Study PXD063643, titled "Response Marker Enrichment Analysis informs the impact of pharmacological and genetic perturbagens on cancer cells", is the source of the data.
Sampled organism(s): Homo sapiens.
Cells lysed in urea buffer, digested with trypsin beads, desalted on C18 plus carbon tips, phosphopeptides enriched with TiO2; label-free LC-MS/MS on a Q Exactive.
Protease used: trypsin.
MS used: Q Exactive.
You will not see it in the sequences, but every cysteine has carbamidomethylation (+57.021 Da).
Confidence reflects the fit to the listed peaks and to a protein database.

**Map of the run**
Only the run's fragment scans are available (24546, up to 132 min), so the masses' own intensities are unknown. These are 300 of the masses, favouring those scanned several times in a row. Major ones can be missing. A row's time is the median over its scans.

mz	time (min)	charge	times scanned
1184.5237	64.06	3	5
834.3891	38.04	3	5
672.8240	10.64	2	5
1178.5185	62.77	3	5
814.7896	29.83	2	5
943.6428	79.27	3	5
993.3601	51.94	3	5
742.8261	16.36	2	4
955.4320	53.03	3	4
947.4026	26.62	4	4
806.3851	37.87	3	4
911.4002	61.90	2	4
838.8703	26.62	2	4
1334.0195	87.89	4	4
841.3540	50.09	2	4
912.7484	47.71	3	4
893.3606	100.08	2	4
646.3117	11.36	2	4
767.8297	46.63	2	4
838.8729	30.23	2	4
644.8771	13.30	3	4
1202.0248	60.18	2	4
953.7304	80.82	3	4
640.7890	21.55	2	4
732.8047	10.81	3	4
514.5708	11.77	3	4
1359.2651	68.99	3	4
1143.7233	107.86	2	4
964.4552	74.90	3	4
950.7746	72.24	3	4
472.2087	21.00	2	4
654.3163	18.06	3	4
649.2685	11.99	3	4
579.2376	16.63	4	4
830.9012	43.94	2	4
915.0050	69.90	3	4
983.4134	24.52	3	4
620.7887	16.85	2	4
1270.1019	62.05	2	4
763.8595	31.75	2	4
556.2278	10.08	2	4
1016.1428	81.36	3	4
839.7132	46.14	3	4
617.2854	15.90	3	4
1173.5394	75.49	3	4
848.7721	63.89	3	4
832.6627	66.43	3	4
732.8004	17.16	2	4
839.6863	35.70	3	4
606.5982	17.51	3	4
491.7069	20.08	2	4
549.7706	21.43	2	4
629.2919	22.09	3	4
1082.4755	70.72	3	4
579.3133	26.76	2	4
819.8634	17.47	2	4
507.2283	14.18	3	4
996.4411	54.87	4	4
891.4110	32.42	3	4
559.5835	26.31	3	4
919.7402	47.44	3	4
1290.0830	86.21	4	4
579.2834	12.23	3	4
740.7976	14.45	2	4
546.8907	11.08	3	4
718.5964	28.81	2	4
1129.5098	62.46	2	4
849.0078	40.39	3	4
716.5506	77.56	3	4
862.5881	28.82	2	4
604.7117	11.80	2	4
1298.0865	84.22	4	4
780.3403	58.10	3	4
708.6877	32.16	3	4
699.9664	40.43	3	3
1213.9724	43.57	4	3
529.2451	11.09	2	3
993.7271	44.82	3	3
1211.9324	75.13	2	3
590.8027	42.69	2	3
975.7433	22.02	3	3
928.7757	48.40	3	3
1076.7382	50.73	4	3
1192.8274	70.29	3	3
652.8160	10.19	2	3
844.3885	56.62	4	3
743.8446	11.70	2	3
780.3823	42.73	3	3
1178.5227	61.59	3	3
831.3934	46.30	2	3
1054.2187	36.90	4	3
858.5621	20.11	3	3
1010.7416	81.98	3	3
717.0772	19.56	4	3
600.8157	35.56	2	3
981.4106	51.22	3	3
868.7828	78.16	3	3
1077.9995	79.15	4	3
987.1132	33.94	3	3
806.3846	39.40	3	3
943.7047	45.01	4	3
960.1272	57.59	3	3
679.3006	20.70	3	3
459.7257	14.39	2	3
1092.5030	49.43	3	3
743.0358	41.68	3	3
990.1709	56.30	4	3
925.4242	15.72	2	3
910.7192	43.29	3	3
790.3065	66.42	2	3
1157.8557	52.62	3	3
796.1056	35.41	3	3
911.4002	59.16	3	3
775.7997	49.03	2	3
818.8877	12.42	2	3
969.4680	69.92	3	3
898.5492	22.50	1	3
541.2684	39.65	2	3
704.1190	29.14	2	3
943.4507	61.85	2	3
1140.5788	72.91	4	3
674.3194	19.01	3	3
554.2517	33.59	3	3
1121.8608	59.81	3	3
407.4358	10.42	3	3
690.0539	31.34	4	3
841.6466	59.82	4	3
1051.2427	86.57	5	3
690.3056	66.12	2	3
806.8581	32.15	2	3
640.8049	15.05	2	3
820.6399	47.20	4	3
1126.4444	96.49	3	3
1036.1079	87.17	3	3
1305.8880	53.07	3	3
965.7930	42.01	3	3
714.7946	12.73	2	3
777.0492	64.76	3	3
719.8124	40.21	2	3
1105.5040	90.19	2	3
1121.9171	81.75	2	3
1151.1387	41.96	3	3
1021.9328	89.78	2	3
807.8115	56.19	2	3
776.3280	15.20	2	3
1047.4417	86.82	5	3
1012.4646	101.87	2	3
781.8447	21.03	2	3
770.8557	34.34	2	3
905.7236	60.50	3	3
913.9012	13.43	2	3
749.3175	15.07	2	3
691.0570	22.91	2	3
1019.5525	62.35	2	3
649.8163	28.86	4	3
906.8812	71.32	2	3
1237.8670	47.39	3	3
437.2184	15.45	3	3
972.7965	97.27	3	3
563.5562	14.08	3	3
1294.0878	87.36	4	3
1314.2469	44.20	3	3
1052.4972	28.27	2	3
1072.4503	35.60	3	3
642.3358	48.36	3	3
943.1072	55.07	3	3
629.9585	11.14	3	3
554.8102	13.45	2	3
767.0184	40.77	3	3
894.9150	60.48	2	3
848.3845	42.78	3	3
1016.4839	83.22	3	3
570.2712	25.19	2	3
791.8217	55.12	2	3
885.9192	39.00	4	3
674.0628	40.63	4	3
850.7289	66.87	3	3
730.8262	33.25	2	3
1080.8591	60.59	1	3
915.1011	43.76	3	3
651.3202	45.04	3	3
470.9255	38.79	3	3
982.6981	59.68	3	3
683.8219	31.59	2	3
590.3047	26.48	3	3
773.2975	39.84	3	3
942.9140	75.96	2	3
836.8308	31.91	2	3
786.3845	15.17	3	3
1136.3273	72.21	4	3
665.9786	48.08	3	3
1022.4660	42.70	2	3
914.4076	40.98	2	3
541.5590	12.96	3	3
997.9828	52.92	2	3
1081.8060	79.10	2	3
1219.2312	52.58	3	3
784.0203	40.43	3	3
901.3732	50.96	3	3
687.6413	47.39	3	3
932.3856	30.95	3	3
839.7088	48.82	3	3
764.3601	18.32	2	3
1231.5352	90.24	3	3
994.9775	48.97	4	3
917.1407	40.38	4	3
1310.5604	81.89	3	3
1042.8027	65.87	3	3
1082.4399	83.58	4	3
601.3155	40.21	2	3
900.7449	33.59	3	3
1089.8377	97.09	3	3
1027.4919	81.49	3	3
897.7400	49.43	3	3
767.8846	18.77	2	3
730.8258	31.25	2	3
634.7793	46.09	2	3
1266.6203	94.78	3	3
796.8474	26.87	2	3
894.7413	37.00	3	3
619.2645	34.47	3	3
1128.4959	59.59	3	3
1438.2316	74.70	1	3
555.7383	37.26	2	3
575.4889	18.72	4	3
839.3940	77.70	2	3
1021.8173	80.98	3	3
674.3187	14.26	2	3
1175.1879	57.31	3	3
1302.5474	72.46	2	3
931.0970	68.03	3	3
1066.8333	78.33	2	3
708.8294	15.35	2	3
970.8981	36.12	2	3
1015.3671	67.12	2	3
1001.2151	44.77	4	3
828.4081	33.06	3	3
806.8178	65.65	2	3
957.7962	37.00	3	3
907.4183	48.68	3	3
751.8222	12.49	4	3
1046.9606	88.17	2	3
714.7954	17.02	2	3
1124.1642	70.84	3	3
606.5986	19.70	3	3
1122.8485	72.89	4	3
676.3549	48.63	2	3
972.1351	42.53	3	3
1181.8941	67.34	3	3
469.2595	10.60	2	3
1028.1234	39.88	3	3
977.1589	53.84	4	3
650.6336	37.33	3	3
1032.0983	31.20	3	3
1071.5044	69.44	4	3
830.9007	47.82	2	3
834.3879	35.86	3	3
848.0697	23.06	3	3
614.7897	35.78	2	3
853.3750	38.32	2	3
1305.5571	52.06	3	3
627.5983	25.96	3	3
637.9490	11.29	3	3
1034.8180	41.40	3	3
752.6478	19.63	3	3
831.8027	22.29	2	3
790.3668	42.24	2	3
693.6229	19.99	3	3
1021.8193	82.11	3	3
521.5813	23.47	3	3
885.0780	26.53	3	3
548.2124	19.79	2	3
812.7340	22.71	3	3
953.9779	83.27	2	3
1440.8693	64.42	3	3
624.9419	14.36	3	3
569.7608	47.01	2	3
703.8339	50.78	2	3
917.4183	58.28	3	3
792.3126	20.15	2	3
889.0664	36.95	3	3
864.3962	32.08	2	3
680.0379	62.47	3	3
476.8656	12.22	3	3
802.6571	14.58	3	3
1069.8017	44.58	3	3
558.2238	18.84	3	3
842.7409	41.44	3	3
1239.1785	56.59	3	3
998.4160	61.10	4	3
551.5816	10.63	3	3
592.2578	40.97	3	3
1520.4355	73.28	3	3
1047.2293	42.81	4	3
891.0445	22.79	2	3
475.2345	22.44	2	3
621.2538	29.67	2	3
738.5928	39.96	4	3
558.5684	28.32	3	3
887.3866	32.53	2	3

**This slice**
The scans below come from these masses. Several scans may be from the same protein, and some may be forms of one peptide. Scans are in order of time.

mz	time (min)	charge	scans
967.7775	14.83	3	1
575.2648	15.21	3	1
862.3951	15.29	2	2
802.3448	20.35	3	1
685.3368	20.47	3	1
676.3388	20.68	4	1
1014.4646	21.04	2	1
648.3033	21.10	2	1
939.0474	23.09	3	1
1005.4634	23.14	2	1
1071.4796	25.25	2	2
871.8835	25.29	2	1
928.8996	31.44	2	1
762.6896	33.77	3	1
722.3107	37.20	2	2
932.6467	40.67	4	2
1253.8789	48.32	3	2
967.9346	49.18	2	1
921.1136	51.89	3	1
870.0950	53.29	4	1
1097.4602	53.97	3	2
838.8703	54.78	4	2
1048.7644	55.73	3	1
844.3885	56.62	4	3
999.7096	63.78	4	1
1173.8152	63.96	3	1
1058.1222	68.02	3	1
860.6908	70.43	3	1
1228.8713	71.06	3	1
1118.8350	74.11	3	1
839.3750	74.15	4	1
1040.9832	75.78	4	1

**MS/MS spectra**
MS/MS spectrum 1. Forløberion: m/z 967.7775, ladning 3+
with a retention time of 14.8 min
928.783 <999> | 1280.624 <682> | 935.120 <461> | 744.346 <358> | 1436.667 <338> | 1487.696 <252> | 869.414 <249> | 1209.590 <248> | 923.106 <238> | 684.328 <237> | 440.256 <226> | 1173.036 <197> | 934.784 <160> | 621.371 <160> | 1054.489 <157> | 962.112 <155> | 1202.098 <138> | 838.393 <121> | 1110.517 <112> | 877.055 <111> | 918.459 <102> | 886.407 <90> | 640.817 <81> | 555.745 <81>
Fragment annotation: 440.256 y4, 684.328 y6, 869.414 y8, 1054.489 y10, 1110.517 b12, 1209.590 b13, 1280.624 b14, 640.817 b14^2, 1202.098 y24-98^2, 1436.667 b16-98, 934.784 parent-98^3, 935.120 parent-98^3+i
Possible sequences:
1. GEAAAERPGEAAVASS(+79.97)PSKANGQEN(+0.98)GHVK selected as M+1, fairly confident
Protein: Myristoylated alanine-rich C-kinase substrate (MARCKS, P29966)

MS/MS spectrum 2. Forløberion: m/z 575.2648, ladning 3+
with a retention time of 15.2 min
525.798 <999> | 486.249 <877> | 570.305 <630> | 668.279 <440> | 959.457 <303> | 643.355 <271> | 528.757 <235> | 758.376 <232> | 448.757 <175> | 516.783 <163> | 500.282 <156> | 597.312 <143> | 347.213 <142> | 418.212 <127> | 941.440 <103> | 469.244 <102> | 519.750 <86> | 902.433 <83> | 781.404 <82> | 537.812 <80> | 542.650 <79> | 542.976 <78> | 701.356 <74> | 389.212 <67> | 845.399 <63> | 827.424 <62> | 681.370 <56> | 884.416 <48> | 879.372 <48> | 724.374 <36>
Fragment annotation: 389.212 y3, 701.356 y6, 758.376 y7, 845.399 y8, 902.433 y9, 959.457 y10, 528.757 y11^2, 668.279 b6, 879.372 b9, 469.244 y4-17, 884.416 y9-18, 941.440 y10-18, 519.750 y11-18^2, 570.305 b6-98, 724.374 b8-98, 781.404 b9-98
Possible sequences:
1. KFS(+79.97)PGAPGGSGSQPNQK, fairly confident
Protein: Zyxin (ZYX, Q15942)

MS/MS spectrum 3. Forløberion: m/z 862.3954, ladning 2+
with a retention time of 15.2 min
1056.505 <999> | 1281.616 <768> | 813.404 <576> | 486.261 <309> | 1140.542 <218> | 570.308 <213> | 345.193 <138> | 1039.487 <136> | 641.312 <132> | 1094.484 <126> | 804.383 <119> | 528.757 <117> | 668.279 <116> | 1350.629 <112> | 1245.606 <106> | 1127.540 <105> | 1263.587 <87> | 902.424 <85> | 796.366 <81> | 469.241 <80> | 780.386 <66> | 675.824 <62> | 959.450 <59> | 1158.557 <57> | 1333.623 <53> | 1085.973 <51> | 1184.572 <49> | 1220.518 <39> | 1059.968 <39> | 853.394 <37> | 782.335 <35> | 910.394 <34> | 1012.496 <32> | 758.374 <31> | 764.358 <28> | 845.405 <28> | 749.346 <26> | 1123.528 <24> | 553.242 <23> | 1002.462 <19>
Same neutral mass as scan 2, in a different charge state and at about the same time. The peaks in common include scan 2's b6, y7, y8, y9, y10 and y11^2.
Fragment annotation: 486.261 y4, 758.374 y7, 845.405 y8, 902.424 y9, 959.450 y10, 1056.505 y11, 528.757 y11^2, 1127.540 y12, 1184.572 y13, 1281.616 y14, 641.312 y14^2, 668.279 b6, 469.241 y4-17, 1039.487 y11-17, 1350.629 y15-98, 675.824 y15-98^2, 345.193 b3-98, 570.308 b6-98, 1140.542 b13-98, 1220.518 b13-18, 813.404 parent-98^2, 853.394 parent-18^2
Possible sequences:
1. KFS(+79.97)PGAPGGSGSQPNQK, confident
Protein: Zyxin (ZYX, Q15942)

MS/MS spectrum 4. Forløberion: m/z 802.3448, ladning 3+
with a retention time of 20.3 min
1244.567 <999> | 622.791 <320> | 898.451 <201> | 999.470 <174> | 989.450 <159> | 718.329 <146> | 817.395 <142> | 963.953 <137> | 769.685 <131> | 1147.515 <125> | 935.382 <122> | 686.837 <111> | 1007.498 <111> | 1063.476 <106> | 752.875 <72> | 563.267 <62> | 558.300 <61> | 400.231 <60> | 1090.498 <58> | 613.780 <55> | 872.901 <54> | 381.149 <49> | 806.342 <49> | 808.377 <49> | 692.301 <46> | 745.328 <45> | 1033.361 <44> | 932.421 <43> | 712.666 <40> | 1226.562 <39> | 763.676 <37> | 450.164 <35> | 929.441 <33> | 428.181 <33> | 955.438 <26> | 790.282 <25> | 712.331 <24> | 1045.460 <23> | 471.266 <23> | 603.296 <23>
Fragment annotation: 400.231 y4, 471.266 y5, 558.300 y6, 718.329 y7, 817.395 y8, 932.421 y9, 989.450 y10, 1090.498 y11, 1147.515 y12, 1244.567 y13, 622.791 y13^2, 686.837 y14^2, 808.377 y16^2, 872.901 y17^2, 929.441 y18^2, 381.149 b4, 790.282 b7, 1033.361 b9, 1226.562 y13-18, 613.780 y13-18^2, 963.953 y19-98^2, 999.470 y20-98^2, 450.164 b5-98, 563.267 b6-98, 692.301 b7-98, 806.342 b8-98, 935.382 b9-98, 1063.476 b10-98, 769.685 parent-98^3
Possible sequences:
1. GDHAS(+79.97)LENEKPGTGDVCSAPAGR, confident
Protein: Raftlin (RFTN1, Q14699)

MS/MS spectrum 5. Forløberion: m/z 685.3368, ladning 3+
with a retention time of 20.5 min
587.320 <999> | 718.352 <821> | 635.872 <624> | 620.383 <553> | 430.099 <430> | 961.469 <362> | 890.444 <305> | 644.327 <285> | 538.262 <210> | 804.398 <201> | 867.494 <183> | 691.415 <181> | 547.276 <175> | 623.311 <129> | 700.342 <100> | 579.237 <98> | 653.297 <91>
Fragment annotation: 718.352 y6, 890.444 y8, 961.469 y9, 623.311 b5, 547.276 b10^2, 620.383 y6-98, 700.342 y6-18, 691.415 y7-98, 538.262 b10-18^2
Possible sequences:
1. IHEKDPNSATATAPPS(+79.97)PLK, fairly confident
Protein: Ras-responsive element-binding protein 1 (RREB1, Q92766)

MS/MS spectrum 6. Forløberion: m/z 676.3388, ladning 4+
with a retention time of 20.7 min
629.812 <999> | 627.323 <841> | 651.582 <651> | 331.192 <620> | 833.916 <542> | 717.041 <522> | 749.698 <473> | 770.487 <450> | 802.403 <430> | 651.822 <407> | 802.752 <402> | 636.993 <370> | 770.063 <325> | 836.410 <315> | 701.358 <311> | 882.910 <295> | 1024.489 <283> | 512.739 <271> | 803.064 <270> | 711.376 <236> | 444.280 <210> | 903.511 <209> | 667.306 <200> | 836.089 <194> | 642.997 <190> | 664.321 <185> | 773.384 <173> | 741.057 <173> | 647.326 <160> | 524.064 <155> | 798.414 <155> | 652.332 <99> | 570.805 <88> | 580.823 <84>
Fragment annotation: 331.192 y3, 444.280 y4, 770.487 y7, 1024.489 y9, 629.812 y11^2, 882.910 y15^2, 749.698 y20^3, 773.384 y21^3, 802.403 y22^3, 836.089 y23^3, 580.823 y11-98^2, 664.321 y12-98^2, 833.916 y15-98^2
Possible sequences:
1. VPTSAPSLGKPNKS(+79.97)PHSS(+79.97)PTKLPSK, leaning
2. VPTSAPSLGKPNKS(+79.97)PHS(+79.97)SPTKLPSK, doubtful
Protein: Nck-associated protein 5-like (NCKAP5L, Q9HCH0)

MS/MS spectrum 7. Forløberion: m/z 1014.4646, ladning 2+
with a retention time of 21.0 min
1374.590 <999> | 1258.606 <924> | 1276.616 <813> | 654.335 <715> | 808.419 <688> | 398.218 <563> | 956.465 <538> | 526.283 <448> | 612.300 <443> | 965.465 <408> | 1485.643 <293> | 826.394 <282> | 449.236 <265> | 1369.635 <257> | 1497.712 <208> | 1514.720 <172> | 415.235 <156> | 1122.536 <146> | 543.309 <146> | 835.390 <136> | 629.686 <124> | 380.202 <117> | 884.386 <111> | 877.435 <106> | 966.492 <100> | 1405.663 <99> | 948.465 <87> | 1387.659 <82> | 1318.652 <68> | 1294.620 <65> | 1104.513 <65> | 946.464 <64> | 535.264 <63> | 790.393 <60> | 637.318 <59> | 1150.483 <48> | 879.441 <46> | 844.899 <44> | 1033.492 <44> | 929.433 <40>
Fragment annotation: 449.236 y5, 612.300 y6, 808.419 y8, 1374.590 y13, 884.386 y16^2, 398.218 b3, 526.283 b4, 654.335 b5, 879.441 b7, 877.435 y9-98, 1276.616 y13-98, 1485.643 y14-17, 835.390 y16-98^2, 380.202 b3-18, 948.465 b8-18, 1122.536 b10-98, 1318.652 b12-98, 965.465 parent-98^2
Possible sequences:
1. FIHQQPQSSS(+79.97)PVYGSSAK, leaning
2. FIHQQPQSS(+79.97)SPVYGSSAK, doubtful
Protein: Paxillin (PXN, P49023)

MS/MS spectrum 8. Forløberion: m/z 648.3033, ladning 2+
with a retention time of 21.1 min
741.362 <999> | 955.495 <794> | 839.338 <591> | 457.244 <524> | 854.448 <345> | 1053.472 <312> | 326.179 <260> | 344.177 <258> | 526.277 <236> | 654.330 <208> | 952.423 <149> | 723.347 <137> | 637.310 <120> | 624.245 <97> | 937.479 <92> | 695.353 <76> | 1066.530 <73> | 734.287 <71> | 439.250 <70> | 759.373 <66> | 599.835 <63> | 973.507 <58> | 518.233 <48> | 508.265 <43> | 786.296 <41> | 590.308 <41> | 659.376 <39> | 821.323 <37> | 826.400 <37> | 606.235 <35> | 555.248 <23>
Fragment annotation: 457.244 y4, 624.245 y5, 952.423 y8, 1053.472 y9, 344.177 b3, 839.338 b7, 606.235 y5-18, 654.330 y6-98, 734.287 y6-18, 741.362 y7-98, 821.323 y7-18, 854.448 y8-98, 955.495 y9-98, 518.233 y9-18^2, 439.250 b4-18, 526.277 b5-18
Possible sequences:
1. LETLSQS(+79.97)PQGR, confident
Protein: Poly(rC)-binding protein 1 (PCBP1, Q15365)

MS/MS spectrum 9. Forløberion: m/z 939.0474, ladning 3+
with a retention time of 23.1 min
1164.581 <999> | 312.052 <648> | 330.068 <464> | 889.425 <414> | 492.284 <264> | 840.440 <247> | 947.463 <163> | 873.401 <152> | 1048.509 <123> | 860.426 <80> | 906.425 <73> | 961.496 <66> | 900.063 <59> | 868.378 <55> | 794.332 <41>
Fragment annotation: 492.284 y4, 860.426 y8, 947.463 y9, 1048.509 y10
Possible sequences:
1. S(+79.97)ETSTSDNTETYQENTSSSGHPTFK, doubtful
2. SETS(+79.97)TSDNTETYQENTSSSGHPTFK, doubtful
3. SETSTS(+79.97)DNTETYQENTSSSGHPTFK, doubtful
4. SETST(+79.97)SDNTETYQENTSSSGHPTFK, doubtful
Protein: E3 ubiquitin-protein ligase RNF138 (RNF138, Q8WVD3), if the peptide is right

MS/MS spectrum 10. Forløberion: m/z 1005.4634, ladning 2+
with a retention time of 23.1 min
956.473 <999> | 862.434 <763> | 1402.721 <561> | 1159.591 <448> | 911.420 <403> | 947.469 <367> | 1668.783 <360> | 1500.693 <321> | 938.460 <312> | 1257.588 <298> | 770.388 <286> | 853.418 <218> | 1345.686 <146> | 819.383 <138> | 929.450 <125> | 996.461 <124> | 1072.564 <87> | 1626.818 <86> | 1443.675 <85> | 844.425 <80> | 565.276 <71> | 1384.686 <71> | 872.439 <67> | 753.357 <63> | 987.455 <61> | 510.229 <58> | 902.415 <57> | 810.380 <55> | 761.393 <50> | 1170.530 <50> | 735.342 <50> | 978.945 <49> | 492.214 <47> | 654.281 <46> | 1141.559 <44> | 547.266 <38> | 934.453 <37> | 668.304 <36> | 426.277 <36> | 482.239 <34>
Fragment annotation: 668.304 y6, 1170.530 y11, 1257.588 y12, 1443.675 y14, 1500.693 y15, 819.383 y16^2, 911.420 y18^2, 510.229 b5, 654.281 b7, 753.357 b8, 426.277 y4-98, 872.439 y9-98, 1072.564 y11-98, 1159.591 y12-98, 1345.686 y14-98, 1402.721 y15-98, 770.388 y16-98^2, 810.380 y16-18^2, 1626.818 y17-98, 862.434 y18-98^2, 902.415 y18-18^2, 492.214 b5-18, 735.342 b8-18, 1668.783 b18-98, 482.239 a5, 956.473 parent-98^2, 996.461 parent-18^2, 565.276 int. PSHGSV
Possible sequences:
1. STPSHGSVSSLNSTGSLS(+79.97)PK, fairly confident
2. STPSHGSVSSLNSTGS(+79.97)LSPK, doubtful
Protein: Epidermal growth factor receptor substrate 15-like 1 (EPS15L1, Q9UBC2)

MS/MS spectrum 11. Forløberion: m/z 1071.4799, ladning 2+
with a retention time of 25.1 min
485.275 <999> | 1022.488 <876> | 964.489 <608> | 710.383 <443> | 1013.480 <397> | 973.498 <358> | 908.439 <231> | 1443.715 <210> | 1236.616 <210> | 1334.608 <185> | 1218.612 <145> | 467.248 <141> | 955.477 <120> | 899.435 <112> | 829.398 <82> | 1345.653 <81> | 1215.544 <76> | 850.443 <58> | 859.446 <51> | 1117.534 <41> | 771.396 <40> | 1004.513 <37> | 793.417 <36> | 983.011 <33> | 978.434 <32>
Fragment annotation: 485.275 y5, 710.383 y7, 978.434 y9, 793.417 y8-98, 1345.653 y13-98, 829.398 y16-98^2, 908.439 y18-98^2, 1334.608 b13-98, 1022.488 parent-98^2
Possible sequences:
1. LDTGPQSLS(+79.97)GKST(+79.97)PQPPSGK, doubtful
2. LDTGPQSLSGKS(+79.97)T(+79.97)PQPPSGK, doubtful
3. LDTGPQS(+79.97)LSGKST(+79.97)PQPPSGK, doubtful
4. LDTGPQSLS(+79.97)GKS(+79.97)TPQPPSGK, doubtful
Protein: General transcription factor IIF subunit 1 (GTF2F1, P35269), if the peptide is right

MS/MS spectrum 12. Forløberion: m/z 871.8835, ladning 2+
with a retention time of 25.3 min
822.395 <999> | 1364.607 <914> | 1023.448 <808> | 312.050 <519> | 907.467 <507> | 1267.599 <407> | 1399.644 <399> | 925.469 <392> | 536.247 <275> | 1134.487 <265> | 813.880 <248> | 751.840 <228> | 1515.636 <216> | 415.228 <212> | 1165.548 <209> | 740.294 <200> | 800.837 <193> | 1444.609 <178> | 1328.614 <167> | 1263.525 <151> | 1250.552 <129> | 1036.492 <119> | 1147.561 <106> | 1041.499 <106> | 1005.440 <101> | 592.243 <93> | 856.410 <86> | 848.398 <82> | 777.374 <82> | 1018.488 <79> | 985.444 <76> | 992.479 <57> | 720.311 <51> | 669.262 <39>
Fragment annotation: 415.228 y4, 669.262 y6, 740.294 y7, 1023.448 y10, 1444.609 y13, 1515.636 y14, 720.311 b6, 925.469 y10-98, 1005.440 y10-18, 1134.487 y11-18, 1263.525 y12-18, 985.444 b9-18
Possible sequences:
1. VQAYEEPSVASS(+79.97)PNGK, leaning
2. VQAYEEPSVAS(+79.97)SPNGK, doubtful
Protein: Ribonucleases P/MRP protein subunit POP1 (POP1, Q99575)

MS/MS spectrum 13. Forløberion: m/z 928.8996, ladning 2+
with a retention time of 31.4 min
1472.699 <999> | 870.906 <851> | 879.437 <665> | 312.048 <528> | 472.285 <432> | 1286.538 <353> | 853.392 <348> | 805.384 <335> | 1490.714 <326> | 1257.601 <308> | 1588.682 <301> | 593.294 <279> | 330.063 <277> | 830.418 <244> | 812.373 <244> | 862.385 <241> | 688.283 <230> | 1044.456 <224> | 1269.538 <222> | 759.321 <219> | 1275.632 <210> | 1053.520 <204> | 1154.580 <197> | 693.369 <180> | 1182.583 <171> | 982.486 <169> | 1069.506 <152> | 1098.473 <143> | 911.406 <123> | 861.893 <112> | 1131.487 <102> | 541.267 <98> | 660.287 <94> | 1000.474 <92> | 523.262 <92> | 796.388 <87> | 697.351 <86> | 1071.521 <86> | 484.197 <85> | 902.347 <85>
Fragment annotation: 1098.473 y10, 1588.682 y16, 484.197 b5, 688.283 b7, 759.321 b8, 1044.456 b11, 1131.487 b12, 1071.521 y11-98, 1275.632 y13-98, 1490.714 y16-98, 911.406 b10-18, 660.287 a7
Possible sequences:
1. MHGGTGFAGIDSSS(+79.97)PEVK, leaning
2. MHGGTGFAGIDSS(+79.97)SPEVK, doubtful
Protein: Poly(rC)-binding protein 1 (PCBP1, Q15365)

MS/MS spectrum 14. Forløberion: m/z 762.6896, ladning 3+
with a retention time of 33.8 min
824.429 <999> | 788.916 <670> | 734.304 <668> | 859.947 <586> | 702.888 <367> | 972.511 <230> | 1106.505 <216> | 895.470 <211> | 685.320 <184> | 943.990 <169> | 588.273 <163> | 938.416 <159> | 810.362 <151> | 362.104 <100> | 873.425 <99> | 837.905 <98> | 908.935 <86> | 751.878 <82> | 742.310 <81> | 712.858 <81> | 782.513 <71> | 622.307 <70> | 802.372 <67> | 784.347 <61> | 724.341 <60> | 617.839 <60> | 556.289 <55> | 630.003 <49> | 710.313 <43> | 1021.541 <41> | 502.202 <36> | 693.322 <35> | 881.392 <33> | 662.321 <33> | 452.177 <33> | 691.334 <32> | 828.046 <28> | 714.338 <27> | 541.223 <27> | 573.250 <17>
Fragment annotation: 751.878 y14^2, 837.905 y16^2, 873.425 y17^2, 908.935 y18^2, 541.223 b6, 556.289 y5-18, 1021.541 y10-98, 617.839 y12-98^2, 702.888 y14-98^2, 788.916 y16-98^2, 824.429 y17-98^2, 859.947 y18-98^2, 895.470 y19-98^2, 943.990 y20-98^2, 972.511 y21-98^2, 452.177 b5-18
Possible sequences:
1. DEGPAAAGDGLGRPLGPT(+79.97)PSQSR, doubtful
2. DEGPAAAGDGLGRPLGPTPS(+79.97)QSR, doubtful
3. DEGPAAAGDGLGRPLGPTPSQS(+79.97)R, doubtful
Protein: Solute carrier family 12 member 2 (SLC12A2, P55011)

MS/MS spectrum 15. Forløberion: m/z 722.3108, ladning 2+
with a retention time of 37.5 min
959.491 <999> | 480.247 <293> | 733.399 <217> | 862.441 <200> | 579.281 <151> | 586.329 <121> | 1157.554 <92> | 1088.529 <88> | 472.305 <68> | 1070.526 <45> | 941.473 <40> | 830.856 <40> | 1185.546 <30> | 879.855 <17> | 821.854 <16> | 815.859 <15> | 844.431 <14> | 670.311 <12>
Fragment annotation: 586.329 y5, 733.399 y6, 862.441 y7, 959.491 y8, 480.247 y8^2, 1088.529 y9, 844.431 y7-18, 941.473 y8-18, 1070.526 y9-18, 1157.554 y10-98, 579.281 y10-98^2
Possible sequences:
1. TSS(+79.97)EPEFNSLPR, fairly confident
2. TS(+79.97)SEPEFNSLPR, doubtful
Protein: PML-RARA-regulated adapter molecule 1 (PRAM1, Q96QH2)

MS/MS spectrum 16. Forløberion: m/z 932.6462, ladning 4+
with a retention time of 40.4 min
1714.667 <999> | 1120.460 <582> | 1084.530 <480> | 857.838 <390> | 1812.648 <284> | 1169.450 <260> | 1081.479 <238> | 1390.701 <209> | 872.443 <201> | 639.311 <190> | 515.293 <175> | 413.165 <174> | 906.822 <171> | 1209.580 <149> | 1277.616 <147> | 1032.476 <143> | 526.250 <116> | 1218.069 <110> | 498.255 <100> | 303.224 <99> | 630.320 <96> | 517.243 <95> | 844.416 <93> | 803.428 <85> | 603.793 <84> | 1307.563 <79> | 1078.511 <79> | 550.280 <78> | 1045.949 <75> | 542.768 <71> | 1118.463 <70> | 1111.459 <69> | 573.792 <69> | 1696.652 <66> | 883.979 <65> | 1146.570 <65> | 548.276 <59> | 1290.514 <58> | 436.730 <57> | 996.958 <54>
Fragment annotation: 515.293 y4, 630.320 y5, 1118.463 y9, 1290.514 y11, 1812.648 y15, 906.822 y15^2, 1169.450 y20^2, 550.280 b5, 803.428 b8, 1078.511 b10, 603.793 b11^2, 1277.616 b12, 639.311 b12^2, 1390.701 b13, 1714.667 y15-98, 857.838 y15-98^2, 1120.460 y20-98^2, 413.165 int. PEDA, 526.250 int. PEDAI
Possible sequences:
1. MLPHAPGVQM(+15.99)QAIPEDAIPEES(+79.97)GDEDEDDPDKR, fairly confident
Protein: Histone deacetylase 1 (HDAC1, Q13547)

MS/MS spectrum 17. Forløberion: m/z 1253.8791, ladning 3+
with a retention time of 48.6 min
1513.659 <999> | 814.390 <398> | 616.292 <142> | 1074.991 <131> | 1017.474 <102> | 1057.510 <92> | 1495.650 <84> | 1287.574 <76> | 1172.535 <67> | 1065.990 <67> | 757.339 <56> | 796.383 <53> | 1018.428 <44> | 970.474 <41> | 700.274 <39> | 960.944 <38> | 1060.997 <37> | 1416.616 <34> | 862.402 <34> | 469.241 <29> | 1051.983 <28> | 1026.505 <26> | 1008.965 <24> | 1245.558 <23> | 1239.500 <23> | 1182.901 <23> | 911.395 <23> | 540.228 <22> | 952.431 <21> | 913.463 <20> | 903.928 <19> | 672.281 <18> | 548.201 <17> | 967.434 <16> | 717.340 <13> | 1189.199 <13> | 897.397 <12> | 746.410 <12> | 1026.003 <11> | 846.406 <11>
Fragment annotation: 616.292 y6, 717.340 y7, 814.390 y8, 913.463 y9, 970.474 y10, 1057.510 y11, 1172.535 y12, 1287.574 y13, 1416.616 y14, 1513.659 y15, 757.339 y15^2, 862.402 b8, 796.383 y8-18, 1495.650 y15-18, 469.241 b5-98, 846.406 b15-98^2, 903.928 b16-98^2, 1074.991 b19-98^2, 1245.558 b22-98^2, 540.228 int. PTPED
Possible sequences:
1. SKPSS(+79.97)PVVS(+79.97)EKEFNLDDNIPEDDSGVPTPEDAGK, tentative
2. SKPS(+79.97)SPVVS(+79.97)EKEFNLDDNIPEDDSGVPTPEDAGK, doubtful
3. S(+79.97)KPSSPVVS(+79.97)EKEFNLDDNIPEDDSGVPTPEDAGK, doubtful
Protein: SAM and SH3 domain-containing protein 3 (SASH3, O75995)

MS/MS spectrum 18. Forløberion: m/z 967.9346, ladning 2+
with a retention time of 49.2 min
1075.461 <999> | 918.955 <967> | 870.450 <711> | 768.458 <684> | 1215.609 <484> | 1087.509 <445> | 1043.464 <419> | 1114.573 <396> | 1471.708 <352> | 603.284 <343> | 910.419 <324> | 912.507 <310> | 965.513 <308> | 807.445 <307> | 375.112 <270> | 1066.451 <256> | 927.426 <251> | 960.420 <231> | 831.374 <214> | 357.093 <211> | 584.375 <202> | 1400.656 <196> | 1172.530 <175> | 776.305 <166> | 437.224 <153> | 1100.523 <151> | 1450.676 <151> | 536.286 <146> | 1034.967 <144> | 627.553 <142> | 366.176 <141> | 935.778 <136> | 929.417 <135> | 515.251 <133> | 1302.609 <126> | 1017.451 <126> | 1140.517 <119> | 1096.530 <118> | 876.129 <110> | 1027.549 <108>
Fragment annotation: 515.251 y4, 910.419 y16^2, 366.176 b3, 536.286 b5, 1087.509 y10-98, 1400.656 y13-98, 1471.708 y14-98, 918.955 parent-98^2
Possible sequences:
1. DLHAVDVFS(+79.97)VEGAPENR, fairly confident
Protein: Zinc finger protein 618 (ZNF618, Q5T7W0)

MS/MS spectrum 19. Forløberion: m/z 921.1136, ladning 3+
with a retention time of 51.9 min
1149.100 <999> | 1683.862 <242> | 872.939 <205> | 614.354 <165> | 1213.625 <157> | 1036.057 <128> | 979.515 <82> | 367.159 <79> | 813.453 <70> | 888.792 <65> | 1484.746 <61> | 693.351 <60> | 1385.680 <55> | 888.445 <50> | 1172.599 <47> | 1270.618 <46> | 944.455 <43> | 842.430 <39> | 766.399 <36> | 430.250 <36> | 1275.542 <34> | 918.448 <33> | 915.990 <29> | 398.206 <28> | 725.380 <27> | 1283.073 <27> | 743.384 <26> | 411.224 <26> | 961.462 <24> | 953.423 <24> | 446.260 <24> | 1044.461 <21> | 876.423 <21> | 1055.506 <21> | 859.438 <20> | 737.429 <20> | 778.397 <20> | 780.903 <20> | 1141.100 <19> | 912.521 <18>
Fragment annotation: 446.260 y4, 614.354 y6, 813.453 y8, 912.521 y9, 1172.599 y11, 780.903 y14^2, 979.515 y17^2, 1036.057 y18^2, 1149.100 y20^2, 1213.625 y21^2, 725.380 y7-17, 367.159 b4-98, 876.423 b15-98^2, 961.462 b17-98^2, 1270.618 b22-18^2, 888.445 parent-98^3, 411.224 int. PALE, 737.429 int. PELQLR
Possible sequences:
1. AS(+79.97)PEPELQLRPYQMEVAQPALEGK, fairly confident
Protein: Interferon-induced helicase C domain-containing protein 1 (IFIH1, Q9BYX4)

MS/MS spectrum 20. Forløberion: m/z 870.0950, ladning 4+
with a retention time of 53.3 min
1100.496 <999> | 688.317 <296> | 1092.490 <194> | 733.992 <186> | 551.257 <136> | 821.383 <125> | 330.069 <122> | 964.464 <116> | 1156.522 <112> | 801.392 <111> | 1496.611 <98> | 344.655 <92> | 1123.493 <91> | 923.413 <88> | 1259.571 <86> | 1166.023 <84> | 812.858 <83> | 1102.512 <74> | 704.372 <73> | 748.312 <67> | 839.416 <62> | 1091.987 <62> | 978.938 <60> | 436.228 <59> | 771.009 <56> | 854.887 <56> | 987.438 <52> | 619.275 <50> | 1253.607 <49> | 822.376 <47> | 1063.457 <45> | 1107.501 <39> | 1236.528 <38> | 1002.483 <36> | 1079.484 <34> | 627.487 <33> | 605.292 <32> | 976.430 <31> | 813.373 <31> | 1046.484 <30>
Fragment annotation: 436.228 y3, 551.257 y4, 688.317 y5, 344.655 y5^2, 801.392 y6, 964.464 y7, 1496.611 y11, 854.887 y13^2, 923.413 y14^2, 987.438 y15^2, 1100.496 y17^2, 733.992 y17^3, 978.938 y15-17^2, 1091.987 y17-17^2, 1156.522 y18-17^2, 704.372 int. PEQHLV
Possible sequences:
1. GYDS(+79.97)EDDTWEPEQHLVNCEEYIHDFNR, tentative
2. GY(+79.97)DSEDDTWEPEQHLVNCEEYIHDFNR, doubtful
3. GYDSEDDT(+79.97)WEPEQHLVNCEEYIHDFNR, doubtful
Protein: Chromodomain Y-like protein (CDYL, Q9Y232)

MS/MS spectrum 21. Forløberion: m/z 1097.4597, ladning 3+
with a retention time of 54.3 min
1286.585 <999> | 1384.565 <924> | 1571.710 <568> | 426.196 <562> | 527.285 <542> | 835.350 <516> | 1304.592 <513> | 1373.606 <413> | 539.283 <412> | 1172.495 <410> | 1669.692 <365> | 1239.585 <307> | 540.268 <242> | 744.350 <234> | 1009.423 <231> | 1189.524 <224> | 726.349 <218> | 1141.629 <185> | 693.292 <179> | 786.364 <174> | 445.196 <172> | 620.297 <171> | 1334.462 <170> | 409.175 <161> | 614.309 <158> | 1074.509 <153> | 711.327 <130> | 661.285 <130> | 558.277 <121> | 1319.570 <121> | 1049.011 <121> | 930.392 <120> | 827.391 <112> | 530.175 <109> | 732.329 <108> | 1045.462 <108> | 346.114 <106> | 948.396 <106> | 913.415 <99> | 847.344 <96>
Fragment annotation: 527.285 y5, 614.309 y6, 1009.423 y9, 1172.495 y10, 1384.565 y12, 1669.692 y15, 835.350 y15^2, 661.285 b6, 732.329 b7, 847.344 b8, 948.396 b9, 1319.570 b12, 711.327 y7-18, 1074.509 y10-98, 1189.524 y11-98, 1286.585 y12-98, 1373.606 y13-98, 1571.710 y15-98, 786.364 y15-98^2, 930.392 b9-18
Possible sequences:
1. ALSEEMADTLEEGSASPTSPDYS(+79.97)LDSPGPEK, tentative
2. ALSEEMADTLEEGSASPTSPDYSLDS(+79.97)PGPEK, tentative
Protein: SAM and SH3 domain-containing protein 3 (SASH3, O75995)

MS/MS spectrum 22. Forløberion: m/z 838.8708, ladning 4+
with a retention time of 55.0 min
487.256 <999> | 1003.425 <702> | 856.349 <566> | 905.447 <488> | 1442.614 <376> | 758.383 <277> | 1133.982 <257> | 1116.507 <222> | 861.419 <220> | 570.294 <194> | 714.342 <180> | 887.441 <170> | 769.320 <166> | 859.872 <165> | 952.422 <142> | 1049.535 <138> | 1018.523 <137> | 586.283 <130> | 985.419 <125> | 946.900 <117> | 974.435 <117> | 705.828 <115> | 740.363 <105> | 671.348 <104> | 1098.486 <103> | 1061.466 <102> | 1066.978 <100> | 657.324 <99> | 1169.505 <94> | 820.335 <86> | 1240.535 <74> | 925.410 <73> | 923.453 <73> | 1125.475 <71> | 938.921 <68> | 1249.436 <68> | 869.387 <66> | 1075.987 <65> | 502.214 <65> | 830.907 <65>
Fragment annotation: 487.256 y5, 769.320 y7, 856.349 y8, 1003.425 y9, 502.214 y9^2, 1116.507 y10, 570.294 y6-98, 671.348 y7-98, 758.383 y8-98, 905.447 y9-98, 985.419 y9-18, 1018.523 y10-98, 1098.486 y10-18, 705.828 y14-18^2, 1240.535 b23-17^2
Possible sequences:
1. TVAIS(+79.97)DAAQLPHDYCTTPGGTLFSTT(+79.97)PGGTR, doubtful
2. T(+79.97)VAISDAAQLPHDYCTTPGGTLFSTT(+79.97)PGGTR, doubtful
3. TVAISDAAQLPHDYCTT(+79.97)PGGTLFSTT(+79.97)PGGTR, doubtful
4. TVAISDAAQLPHDY(+79.97)CTTPGGTLFSTT(+79.97)PGGTR, doubtful
Protein: Eukaryotic translation initiation factor 4E-binding protein 2 (EIF4EBP2, Q13542), if the peptide is right

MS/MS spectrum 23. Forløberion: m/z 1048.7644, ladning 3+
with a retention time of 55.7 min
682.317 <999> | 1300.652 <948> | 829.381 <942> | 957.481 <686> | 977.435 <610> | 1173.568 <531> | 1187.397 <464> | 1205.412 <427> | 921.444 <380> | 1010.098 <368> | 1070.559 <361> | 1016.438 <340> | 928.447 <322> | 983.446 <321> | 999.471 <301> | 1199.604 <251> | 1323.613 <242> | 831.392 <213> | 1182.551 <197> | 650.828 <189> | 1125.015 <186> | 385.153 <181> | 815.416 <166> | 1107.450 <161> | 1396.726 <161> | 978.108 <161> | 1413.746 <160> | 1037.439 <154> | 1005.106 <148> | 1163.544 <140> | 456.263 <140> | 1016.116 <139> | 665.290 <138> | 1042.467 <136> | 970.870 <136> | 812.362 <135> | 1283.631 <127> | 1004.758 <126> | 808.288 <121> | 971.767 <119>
Fragment annotation: 385.153 y3, 682.317 y6, 829.381 y7, 957.481 y8, 1070.559 y9, 1199.604 y10, 1300.652 y11, 650.828 y11^2, 1413.746 y12, 815.416 y14^2, 921.444 y16^2, 665.290 y6-17, 812.362 y7-17, 1283.631 y11-17, 1396.726 y12-17, 999.471 y18-98^2, 1205.412 b11-98, 1016.116 parent-98^3
Possible sequences:
1. DTYS(+79.97)DRSGSSS(+79.97)PDSEITELKFPSINHD, doubtful
2. DTYSDRSGS(+79.97)SS(+79.97)PDSEITELKFPSINHD, doubtful
3. DTYSDRS(+79.97)GSSS(+79.97)PDSEITELKFPSINHD, doubtful
4. DT(+79.97)YSDRSGSSS(+79.97)PDSEITELKFPSINHD, doubtful
Protein: CTP synthase 1 (CTPS1, P17812), if the peptide is right

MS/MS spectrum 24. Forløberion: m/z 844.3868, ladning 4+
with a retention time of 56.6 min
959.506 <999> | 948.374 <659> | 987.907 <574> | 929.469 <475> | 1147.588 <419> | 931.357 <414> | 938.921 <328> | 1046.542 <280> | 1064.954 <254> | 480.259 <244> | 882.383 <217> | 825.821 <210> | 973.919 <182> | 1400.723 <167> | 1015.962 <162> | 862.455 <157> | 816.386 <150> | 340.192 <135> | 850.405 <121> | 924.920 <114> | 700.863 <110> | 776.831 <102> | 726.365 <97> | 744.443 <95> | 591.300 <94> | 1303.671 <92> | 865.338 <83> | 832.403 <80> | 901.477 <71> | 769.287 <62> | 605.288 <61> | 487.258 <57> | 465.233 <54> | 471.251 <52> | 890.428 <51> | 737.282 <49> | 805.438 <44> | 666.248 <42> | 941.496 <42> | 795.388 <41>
Fragment annotation: 591.300 y5, 805.438 y7, 862.455 y8, 959.506 y9, 480.259 y9^2, 1046.542 y10, 1147.588 y11, 1303.671 y13, 1400.723 y14, 700.863 y14^2, 666.248 b5, 737.282 b6, 865.338 b7, 769.287 b12^2, 825.821 b13^2, 931.357 b15^2, 987.907 b16^2, 1064.954 b18^2, 941.496 y9-18, 471.251 y9-18^2, 948.374 b8-98, 776.831 b13-98^2, 882.383 b15-98^2, 938.921 b16-98^2, 1015.962 b18-98^2, 605.288 int. PPCHL
Possible sequences:
1. RNS(+79.97)PMAQT(+79.97)PPCHLPNIPGVTSPGTLIEDSK, confident
Protein: Eukaryotic translation initiation factor 4E-binding protein 2 (EIF4EBP2, Q13542)

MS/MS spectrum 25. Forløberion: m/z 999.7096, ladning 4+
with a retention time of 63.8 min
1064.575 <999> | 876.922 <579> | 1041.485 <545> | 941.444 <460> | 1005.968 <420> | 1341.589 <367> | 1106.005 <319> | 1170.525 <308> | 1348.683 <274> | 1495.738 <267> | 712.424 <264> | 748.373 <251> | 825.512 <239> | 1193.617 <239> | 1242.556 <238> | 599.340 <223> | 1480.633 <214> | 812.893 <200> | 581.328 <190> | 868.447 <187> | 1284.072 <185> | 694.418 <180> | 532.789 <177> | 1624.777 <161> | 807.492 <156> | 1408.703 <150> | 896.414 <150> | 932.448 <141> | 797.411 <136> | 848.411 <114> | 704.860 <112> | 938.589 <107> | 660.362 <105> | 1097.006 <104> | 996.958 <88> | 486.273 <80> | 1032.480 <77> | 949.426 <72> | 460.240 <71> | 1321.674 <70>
Fragment annotation: 460.240 y4, 660.362 y6, 797.411 y7, 868.447 y8, 1064.575 y10, 532.789 y10^2, 1193.617 y11, 1321.674 y12, 1408.703 y13, 704.860 y13^2, 1495.738 y14, 748.373 y14^2, 1624.777 y15, 812.893 y15^2, 848.411 y16^2, 876.922 y17^2, 941.444 y18^2, 1005.968 y19^2, 1041.485 y20^2, 1106.005 y21^2, 1170.525 y22^2, 1242.556 y24^2, 599.340 b6, 712.424 b7, 825.512 b8, 938.589 b9, 932.448 y18-18^2, 996.958 y19-18^2, 1032.480 y20-18^2, 1097.006 y21-18^2, 1284.072 y25-98^2, 1341.589 y26-98^2, 1480.633 y28-98^2, 581.328 b6-18, 694.418 b7-18, 807.492 b8-18
Possible sequences:
1. LLTAAELLLDYDT(+79.97)GSEEAEEGAESSQEPVAHTVSEPK, leaning
2. LLTAAELLLDYDTGS(+79.97)EEAEEGAESSQEPVAHTVSEPK, doubtful
Protein: SAM and SH3 domain-containing protein 3 (SASH3, O75995)

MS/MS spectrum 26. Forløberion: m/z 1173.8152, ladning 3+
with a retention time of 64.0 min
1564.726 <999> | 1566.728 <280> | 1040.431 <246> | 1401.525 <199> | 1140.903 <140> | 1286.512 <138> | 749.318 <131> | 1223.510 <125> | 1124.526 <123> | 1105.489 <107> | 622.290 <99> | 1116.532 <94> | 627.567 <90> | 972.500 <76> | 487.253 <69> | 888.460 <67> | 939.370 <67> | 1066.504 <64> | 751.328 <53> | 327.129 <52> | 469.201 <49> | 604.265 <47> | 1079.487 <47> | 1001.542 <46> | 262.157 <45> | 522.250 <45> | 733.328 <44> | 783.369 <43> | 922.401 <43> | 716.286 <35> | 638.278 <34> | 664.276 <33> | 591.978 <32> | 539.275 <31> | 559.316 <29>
Fragment annotation: 622.290 y5, 939.370 y8, 1040.431 y9, 1286.512 y11, 1401.525 y12, 888.460 b8, 1001.542 b9
Possible sequences:
1. KQGFQGELLDGAQDYMS(+79.97)GLDDMTDSDSCLSR, tentative
2. KQGFQGELLDGAQDY(+79.97)MSGLDDMTDSDSCLSR, doubtful
Protein: Zinc finger E-box-binding homeobox 2 (ZEB2, O60315), if the peptide is right

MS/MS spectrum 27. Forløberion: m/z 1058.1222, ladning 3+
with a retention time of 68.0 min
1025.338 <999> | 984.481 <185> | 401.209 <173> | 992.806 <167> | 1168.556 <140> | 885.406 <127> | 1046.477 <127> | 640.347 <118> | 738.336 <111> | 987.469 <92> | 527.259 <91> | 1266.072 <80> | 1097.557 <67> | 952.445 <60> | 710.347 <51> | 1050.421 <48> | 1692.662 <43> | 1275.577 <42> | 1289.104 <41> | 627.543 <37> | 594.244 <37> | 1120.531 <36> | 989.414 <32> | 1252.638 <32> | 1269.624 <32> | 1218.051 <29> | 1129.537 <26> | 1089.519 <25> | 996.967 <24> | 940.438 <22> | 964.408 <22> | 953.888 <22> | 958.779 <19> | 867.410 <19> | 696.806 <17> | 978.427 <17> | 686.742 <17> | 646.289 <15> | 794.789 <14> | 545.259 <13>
Fragment annotation: 401.209 y3, 686.742 y11^2, 794.789 y13^2, 738.336 b7, 885.406 b8, 984.481 b9, 1097.557 b10, 1269.624 b12, 527.259 y5-98, 640.347 y6-98, 1050.421 y9-98, 594.244 y10-98^2, 1692.662 y15-98, 953.888 y17-98^2, 989.414 y18-98^2, 867.410 b8-18, 1266.072 b23-17^2, 710.347 a7
Possible sequences:
1. DSLLDGHFVLATLSDTDSHS(+79.97)QDLGS(+79.97)PER, fairly confident
Protein: Cell cycle checkpoint control protein RAD9A (RAD9A, Q99638)

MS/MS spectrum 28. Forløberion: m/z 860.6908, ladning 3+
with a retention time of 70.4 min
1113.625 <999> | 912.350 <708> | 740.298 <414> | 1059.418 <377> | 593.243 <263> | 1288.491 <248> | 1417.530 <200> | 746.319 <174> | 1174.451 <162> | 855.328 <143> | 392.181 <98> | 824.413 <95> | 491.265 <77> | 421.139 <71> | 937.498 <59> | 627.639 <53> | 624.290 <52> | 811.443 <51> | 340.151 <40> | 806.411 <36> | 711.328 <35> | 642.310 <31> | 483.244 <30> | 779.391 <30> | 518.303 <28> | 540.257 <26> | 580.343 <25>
Fragment annotation: 740.298 y6, 855.328 y7, 912.350 y8, 1059.418 y9, 1174.451 y10, 1288.491 y11, 1417.530 y12, 642.310 b6, 340.151 b3-18, 624.290 b6-18, 711.328 b7-98, 824.413 b8-98, 937.498 b9-98
Possible sequences:
1. EEVGNIS(+79.97)ILQENDFGDFGMDDR, confident
Protein: Double-strand-break repair protein rad21 homolog (RAD21, O60216)

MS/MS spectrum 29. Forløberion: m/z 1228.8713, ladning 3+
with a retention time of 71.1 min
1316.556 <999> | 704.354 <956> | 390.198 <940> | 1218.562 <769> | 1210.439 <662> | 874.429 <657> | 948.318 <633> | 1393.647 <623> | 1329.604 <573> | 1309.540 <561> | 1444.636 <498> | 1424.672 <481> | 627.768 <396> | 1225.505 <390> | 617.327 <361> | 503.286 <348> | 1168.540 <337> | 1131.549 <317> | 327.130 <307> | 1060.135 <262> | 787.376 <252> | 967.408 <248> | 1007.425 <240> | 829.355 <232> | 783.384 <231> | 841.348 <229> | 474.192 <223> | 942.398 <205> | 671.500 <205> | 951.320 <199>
Fragment annotation: 390.198 y3, 503.286 y4, 617.327 y5, 704.354 y6, 1316.556 y11, 1210.439 b11, 1309.540 b12, 874.429 y8-98, 1131.549 y10-98, 1218.562 y11-98, 787.376 y14-98^2, 327.130 b4-18, 474.192 b5-18, 948.318 b9-18
Possible sequences:
1. EGSAFEDDDMLVSTTTSNLLLESEQS(+79.97)TSNLNEK, leaning
2. EGSAFEDDDMLVSTTTSNLLLESEQST(+79.97)SNLNEK, doubtful
Protein: Double-strand-break repair protein rad21 homolog (RAD21, O60216)

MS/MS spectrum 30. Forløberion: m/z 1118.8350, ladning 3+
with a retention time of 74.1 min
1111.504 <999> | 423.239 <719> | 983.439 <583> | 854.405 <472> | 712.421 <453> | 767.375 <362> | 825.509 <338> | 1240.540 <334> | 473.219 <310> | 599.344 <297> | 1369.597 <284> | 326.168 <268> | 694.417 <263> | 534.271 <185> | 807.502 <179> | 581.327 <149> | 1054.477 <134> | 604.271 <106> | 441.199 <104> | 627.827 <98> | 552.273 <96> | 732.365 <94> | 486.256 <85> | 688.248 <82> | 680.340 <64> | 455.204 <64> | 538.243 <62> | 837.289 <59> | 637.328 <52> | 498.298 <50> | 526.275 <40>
Fragment annotation: 423.239 y4, 552.273 y5, 680.340 y6, 767.375 y7, 854.405 y8, 983.439 y9, 1054.477 y10, 1111.504 y11, 1240.540 y12, 1369.597 y13, 599.344 b6, 712.421 b7, 825.509 b8, 534.271 y5-18, 581.327 b6-18, 694.417 b7-18, 807.502 b8-18
Possible sequences:
1. LLTAAELLLDYDTGS(+79.97)EEAEEGAESSQEPVAH, tentative
2. LLTAAELLLDYDT(+79.97)GSEEAEEGAESSQEPVAH, doubtful
3. LLTAAELLLDY(+79.97)DTGSEEAEEGAESSQEPVAH, doubtful
Protein: SAM and SH3 domain-containing protein 3 (SASH3, O75995)

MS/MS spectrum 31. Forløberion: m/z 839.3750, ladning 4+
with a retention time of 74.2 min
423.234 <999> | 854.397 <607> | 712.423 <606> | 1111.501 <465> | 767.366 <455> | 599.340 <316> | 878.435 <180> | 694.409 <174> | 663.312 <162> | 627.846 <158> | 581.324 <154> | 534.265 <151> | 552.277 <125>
Fragment annotation: 423.234 y4, 552.277 y5, 767.366 y7, 854.397 y8, 1111.501 y11, 599.340 b6, 712.423 b7, 534.265 y5-18, 663.312 y6-17, 581.324 b6-18, 694.409 b7-18
Possible sequences:
1. LLTAAELLLDYDTGS(+79.97)EEAEEGAESSQEPVAH, doubtful
2. LLTAAELLLDYDT(+79.97)GSEEAEEGAESSQEPVAH, doubtful
3. LLTAAELLLDY(+79.97)DTGSEEAEEGAESSQEPVAH, doubtful
Protein: SAM and SH3 domain-containing protein 3 (SASH3, O75995), if the peptide is right

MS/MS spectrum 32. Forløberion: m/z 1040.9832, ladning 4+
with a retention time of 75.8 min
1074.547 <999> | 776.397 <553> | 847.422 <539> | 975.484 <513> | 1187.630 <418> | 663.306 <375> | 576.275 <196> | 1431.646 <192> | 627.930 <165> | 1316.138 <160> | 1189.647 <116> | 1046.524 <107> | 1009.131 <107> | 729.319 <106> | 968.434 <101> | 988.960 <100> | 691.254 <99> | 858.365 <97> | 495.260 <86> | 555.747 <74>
Fragment annotation: 576.275 y5, 663.306 y6, 776.397 y7, 847.422 y8, 975.484 y9, 1074.547 y10, 1187.630 y11
Possible sequences:
1. AASEQQADTSGGDS(+79.97)PKDESKPPFSYAQLIVQAISSAQDR selected as M+1, doubtful
2. AASEQQADTSGGDSPKDESKPPFS(+79.97)YAQLIVQAISSAQDR selected as M+1, doubtful
3. AASEQQADTSGGDSPKDES(+79.97)KPPFSYAQLIVQAISSAQDR selected as M+1, doubtful
4. AASEQQADTS(+79.97)GGDSPKDESKPPFSYAQLIVQAISSAQDR selected as M+1, doubtful
Protein: Forkhead box protein K1 (FOXK1, P85037), if the peptide is right

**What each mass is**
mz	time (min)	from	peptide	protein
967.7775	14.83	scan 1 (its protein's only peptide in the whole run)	GEAAAERPGEAAVASS(+79.97)PSKANGQEN(+0.98)GHVK selected as M+1	MARCKS (rests on one peptide)
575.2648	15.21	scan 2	KFS(+79.97)PGAPGGSGSQPNQK	ZYX
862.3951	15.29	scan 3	KFS(+79.97)PGAPGGSGSQPNQK	ZYX
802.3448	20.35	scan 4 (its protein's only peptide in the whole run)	GDHAS(+79.97)LENEKPGTGDVCSAPAGR	RFTN1 (rests on one peptide)
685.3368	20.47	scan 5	IHEKDPNSATATAPPS(+79.97)PLK	RREB1
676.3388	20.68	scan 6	VPTSAPSLGKPNKS(+79.97)PHSS(+79.97)PTKLPSK (site uncertain)	NCKAP5L
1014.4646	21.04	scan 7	FIHQQPQSSS(+79.97)PVYGSSAK (site uncertain)	PXN
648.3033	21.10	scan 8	LETLSQS(+79.97)PQGR	PCBP1
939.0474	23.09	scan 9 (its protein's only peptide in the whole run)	S(+79.97)ETSTSDNTETYQENTSSSGHPTFK (only a guess)	RNF138, if the peptide is right (rests on one peptide)
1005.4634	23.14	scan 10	STPSHGSVSSLNSTGSLS(+79.97)PK (site uncertain)	EPS15L1
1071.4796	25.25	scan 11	LDTGPQSLS(+79.97)GKST(+79.97)PQPPSGK (only a guess)	GTF2F1, if the peptide is right
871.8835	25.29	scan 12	VQAYEEPSVASS(+79.97)PNGK (site uncertain)	POP1
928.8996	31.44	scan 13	MHGGTGFAGIDSSS(+79.97)PEVK (site uncertain)	PCBP1
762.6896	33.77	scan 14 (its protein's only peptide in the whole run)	DEGPAAAGDGLGRPLGPT(+79.97)PSQSR (site uncertain)	SLC12A2 (rests on one peptide)
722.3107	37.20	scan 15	TSS(+79.97)EPEFNSLPR (site uncertain)	PRAM1
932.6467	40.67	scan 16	MLPHAPGVQM(+15.99)QAIPEDAIPEES(+79.97)GDEDEDDPDKR	HDAC1
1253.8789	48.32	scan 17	SKPSS(+79.97)PVVS(+79.97)EKEFNLDDNIPEDDSGVPTPEDAGK (site uncertain)	SASH3
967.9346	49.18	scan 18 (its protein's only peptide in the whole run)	DLHAVDVFS(+79.97)VEGAPENR	ZNF618 (rests on one peptide)
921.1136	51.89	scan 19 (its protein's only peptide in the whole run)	AS(+79.97)PEPELQLRPYQMEVAQPALEGK	IFIH1 (rests on one peptide)
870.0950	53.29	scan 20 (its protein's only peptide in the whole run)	GYDS(+79.97)EDDTWEPEQHLVNCEEYIHDFNR (site uncertain)	CDYL (rests on one peptide)
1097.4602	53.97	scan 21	ALSEEMADTLEEGSASPTSPDYS(+79.97)LDSPGPEK (site uncertain)	SASH3
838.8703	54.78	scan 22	TVAIS(+79.97)DAAQLPHDYCTTPGGTLFSTT(+79.97)PGGTR (only a guess)	EIF4EBP2, if the peptide is right
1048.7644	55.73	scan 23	DTYS(+79.97)DRSGSSS(+79.97)PDSEITELKFPSINHD (only a guess)	CTPS1, if the peptide is right
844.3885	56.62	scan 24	RNS(+79.97)PMAQT(+79.97)PPCHLPNIPGVTSPGTLIEDSK	EIF4EBP2
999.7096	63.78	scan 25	LLTAAELLLDYDT(+79.97)GSEEAEEGAESSQEPVAHTVSEPK (site uncertain)	SASH3
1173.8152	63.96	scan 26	KQGFQGELLDGAQDYMS(+79.97)GLDDMTDSDSCLSR (only a guess)	ZEB2, if the peptide is right
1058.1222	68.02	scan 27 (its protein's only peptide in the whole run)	DSLLDGHFVLATLSDTDSHS(+79.97)QDLGS(+79.97)PER	RAD9A (rests on one peptide)
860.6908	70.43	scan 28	EEVGNIS(+79.97)ILQENDFGDFGMDDR	RAD21
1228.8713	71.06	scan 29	EGSAFEDDDMLVSTTTSNLLLESEQS(+79.97)TSNLNEK (site uncertain)	RAD21
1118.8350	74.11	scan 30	LLTAAELLLDYDTGS(+79.97)EEAEEGAESSQEPVAH (site uncertain)	SASH3
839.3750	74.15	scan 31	LLTAAELLLDYDTGS(+79.97)EEAEEGAESSQEPVAH (only a guess)	SASH3, if the peptide is right
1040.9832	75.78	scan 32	AASEQQADTSGGDS(+79.97)PKDESKPPFSYAQLIVQAISSAQDR selected as M+1 (only a guess)	FOXK1, if the peptide is right

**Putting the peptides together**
- Scans 8 and 13: 2 peptides of Poly(rC)-binding protein 1 (PCBP1, Q15365). These scans cover residues 167-177 and 251-268 of its 356 residues.
- Scans 17, 21, 25 and 30: 4 peptides of SAM and SH3 domain-containing protein 3 (SASH3, O75995). These scans cover residues 34-67, 95-125 and 306-342 of its 380 residues. Scan 31 may belong here too.
- Scans 28 and 29: 2 peptides of Double-strand-break repair protein rad21 homolog (RAD21, O60216). These scans cover residues 147-168 and 173-205 of its 631 residues.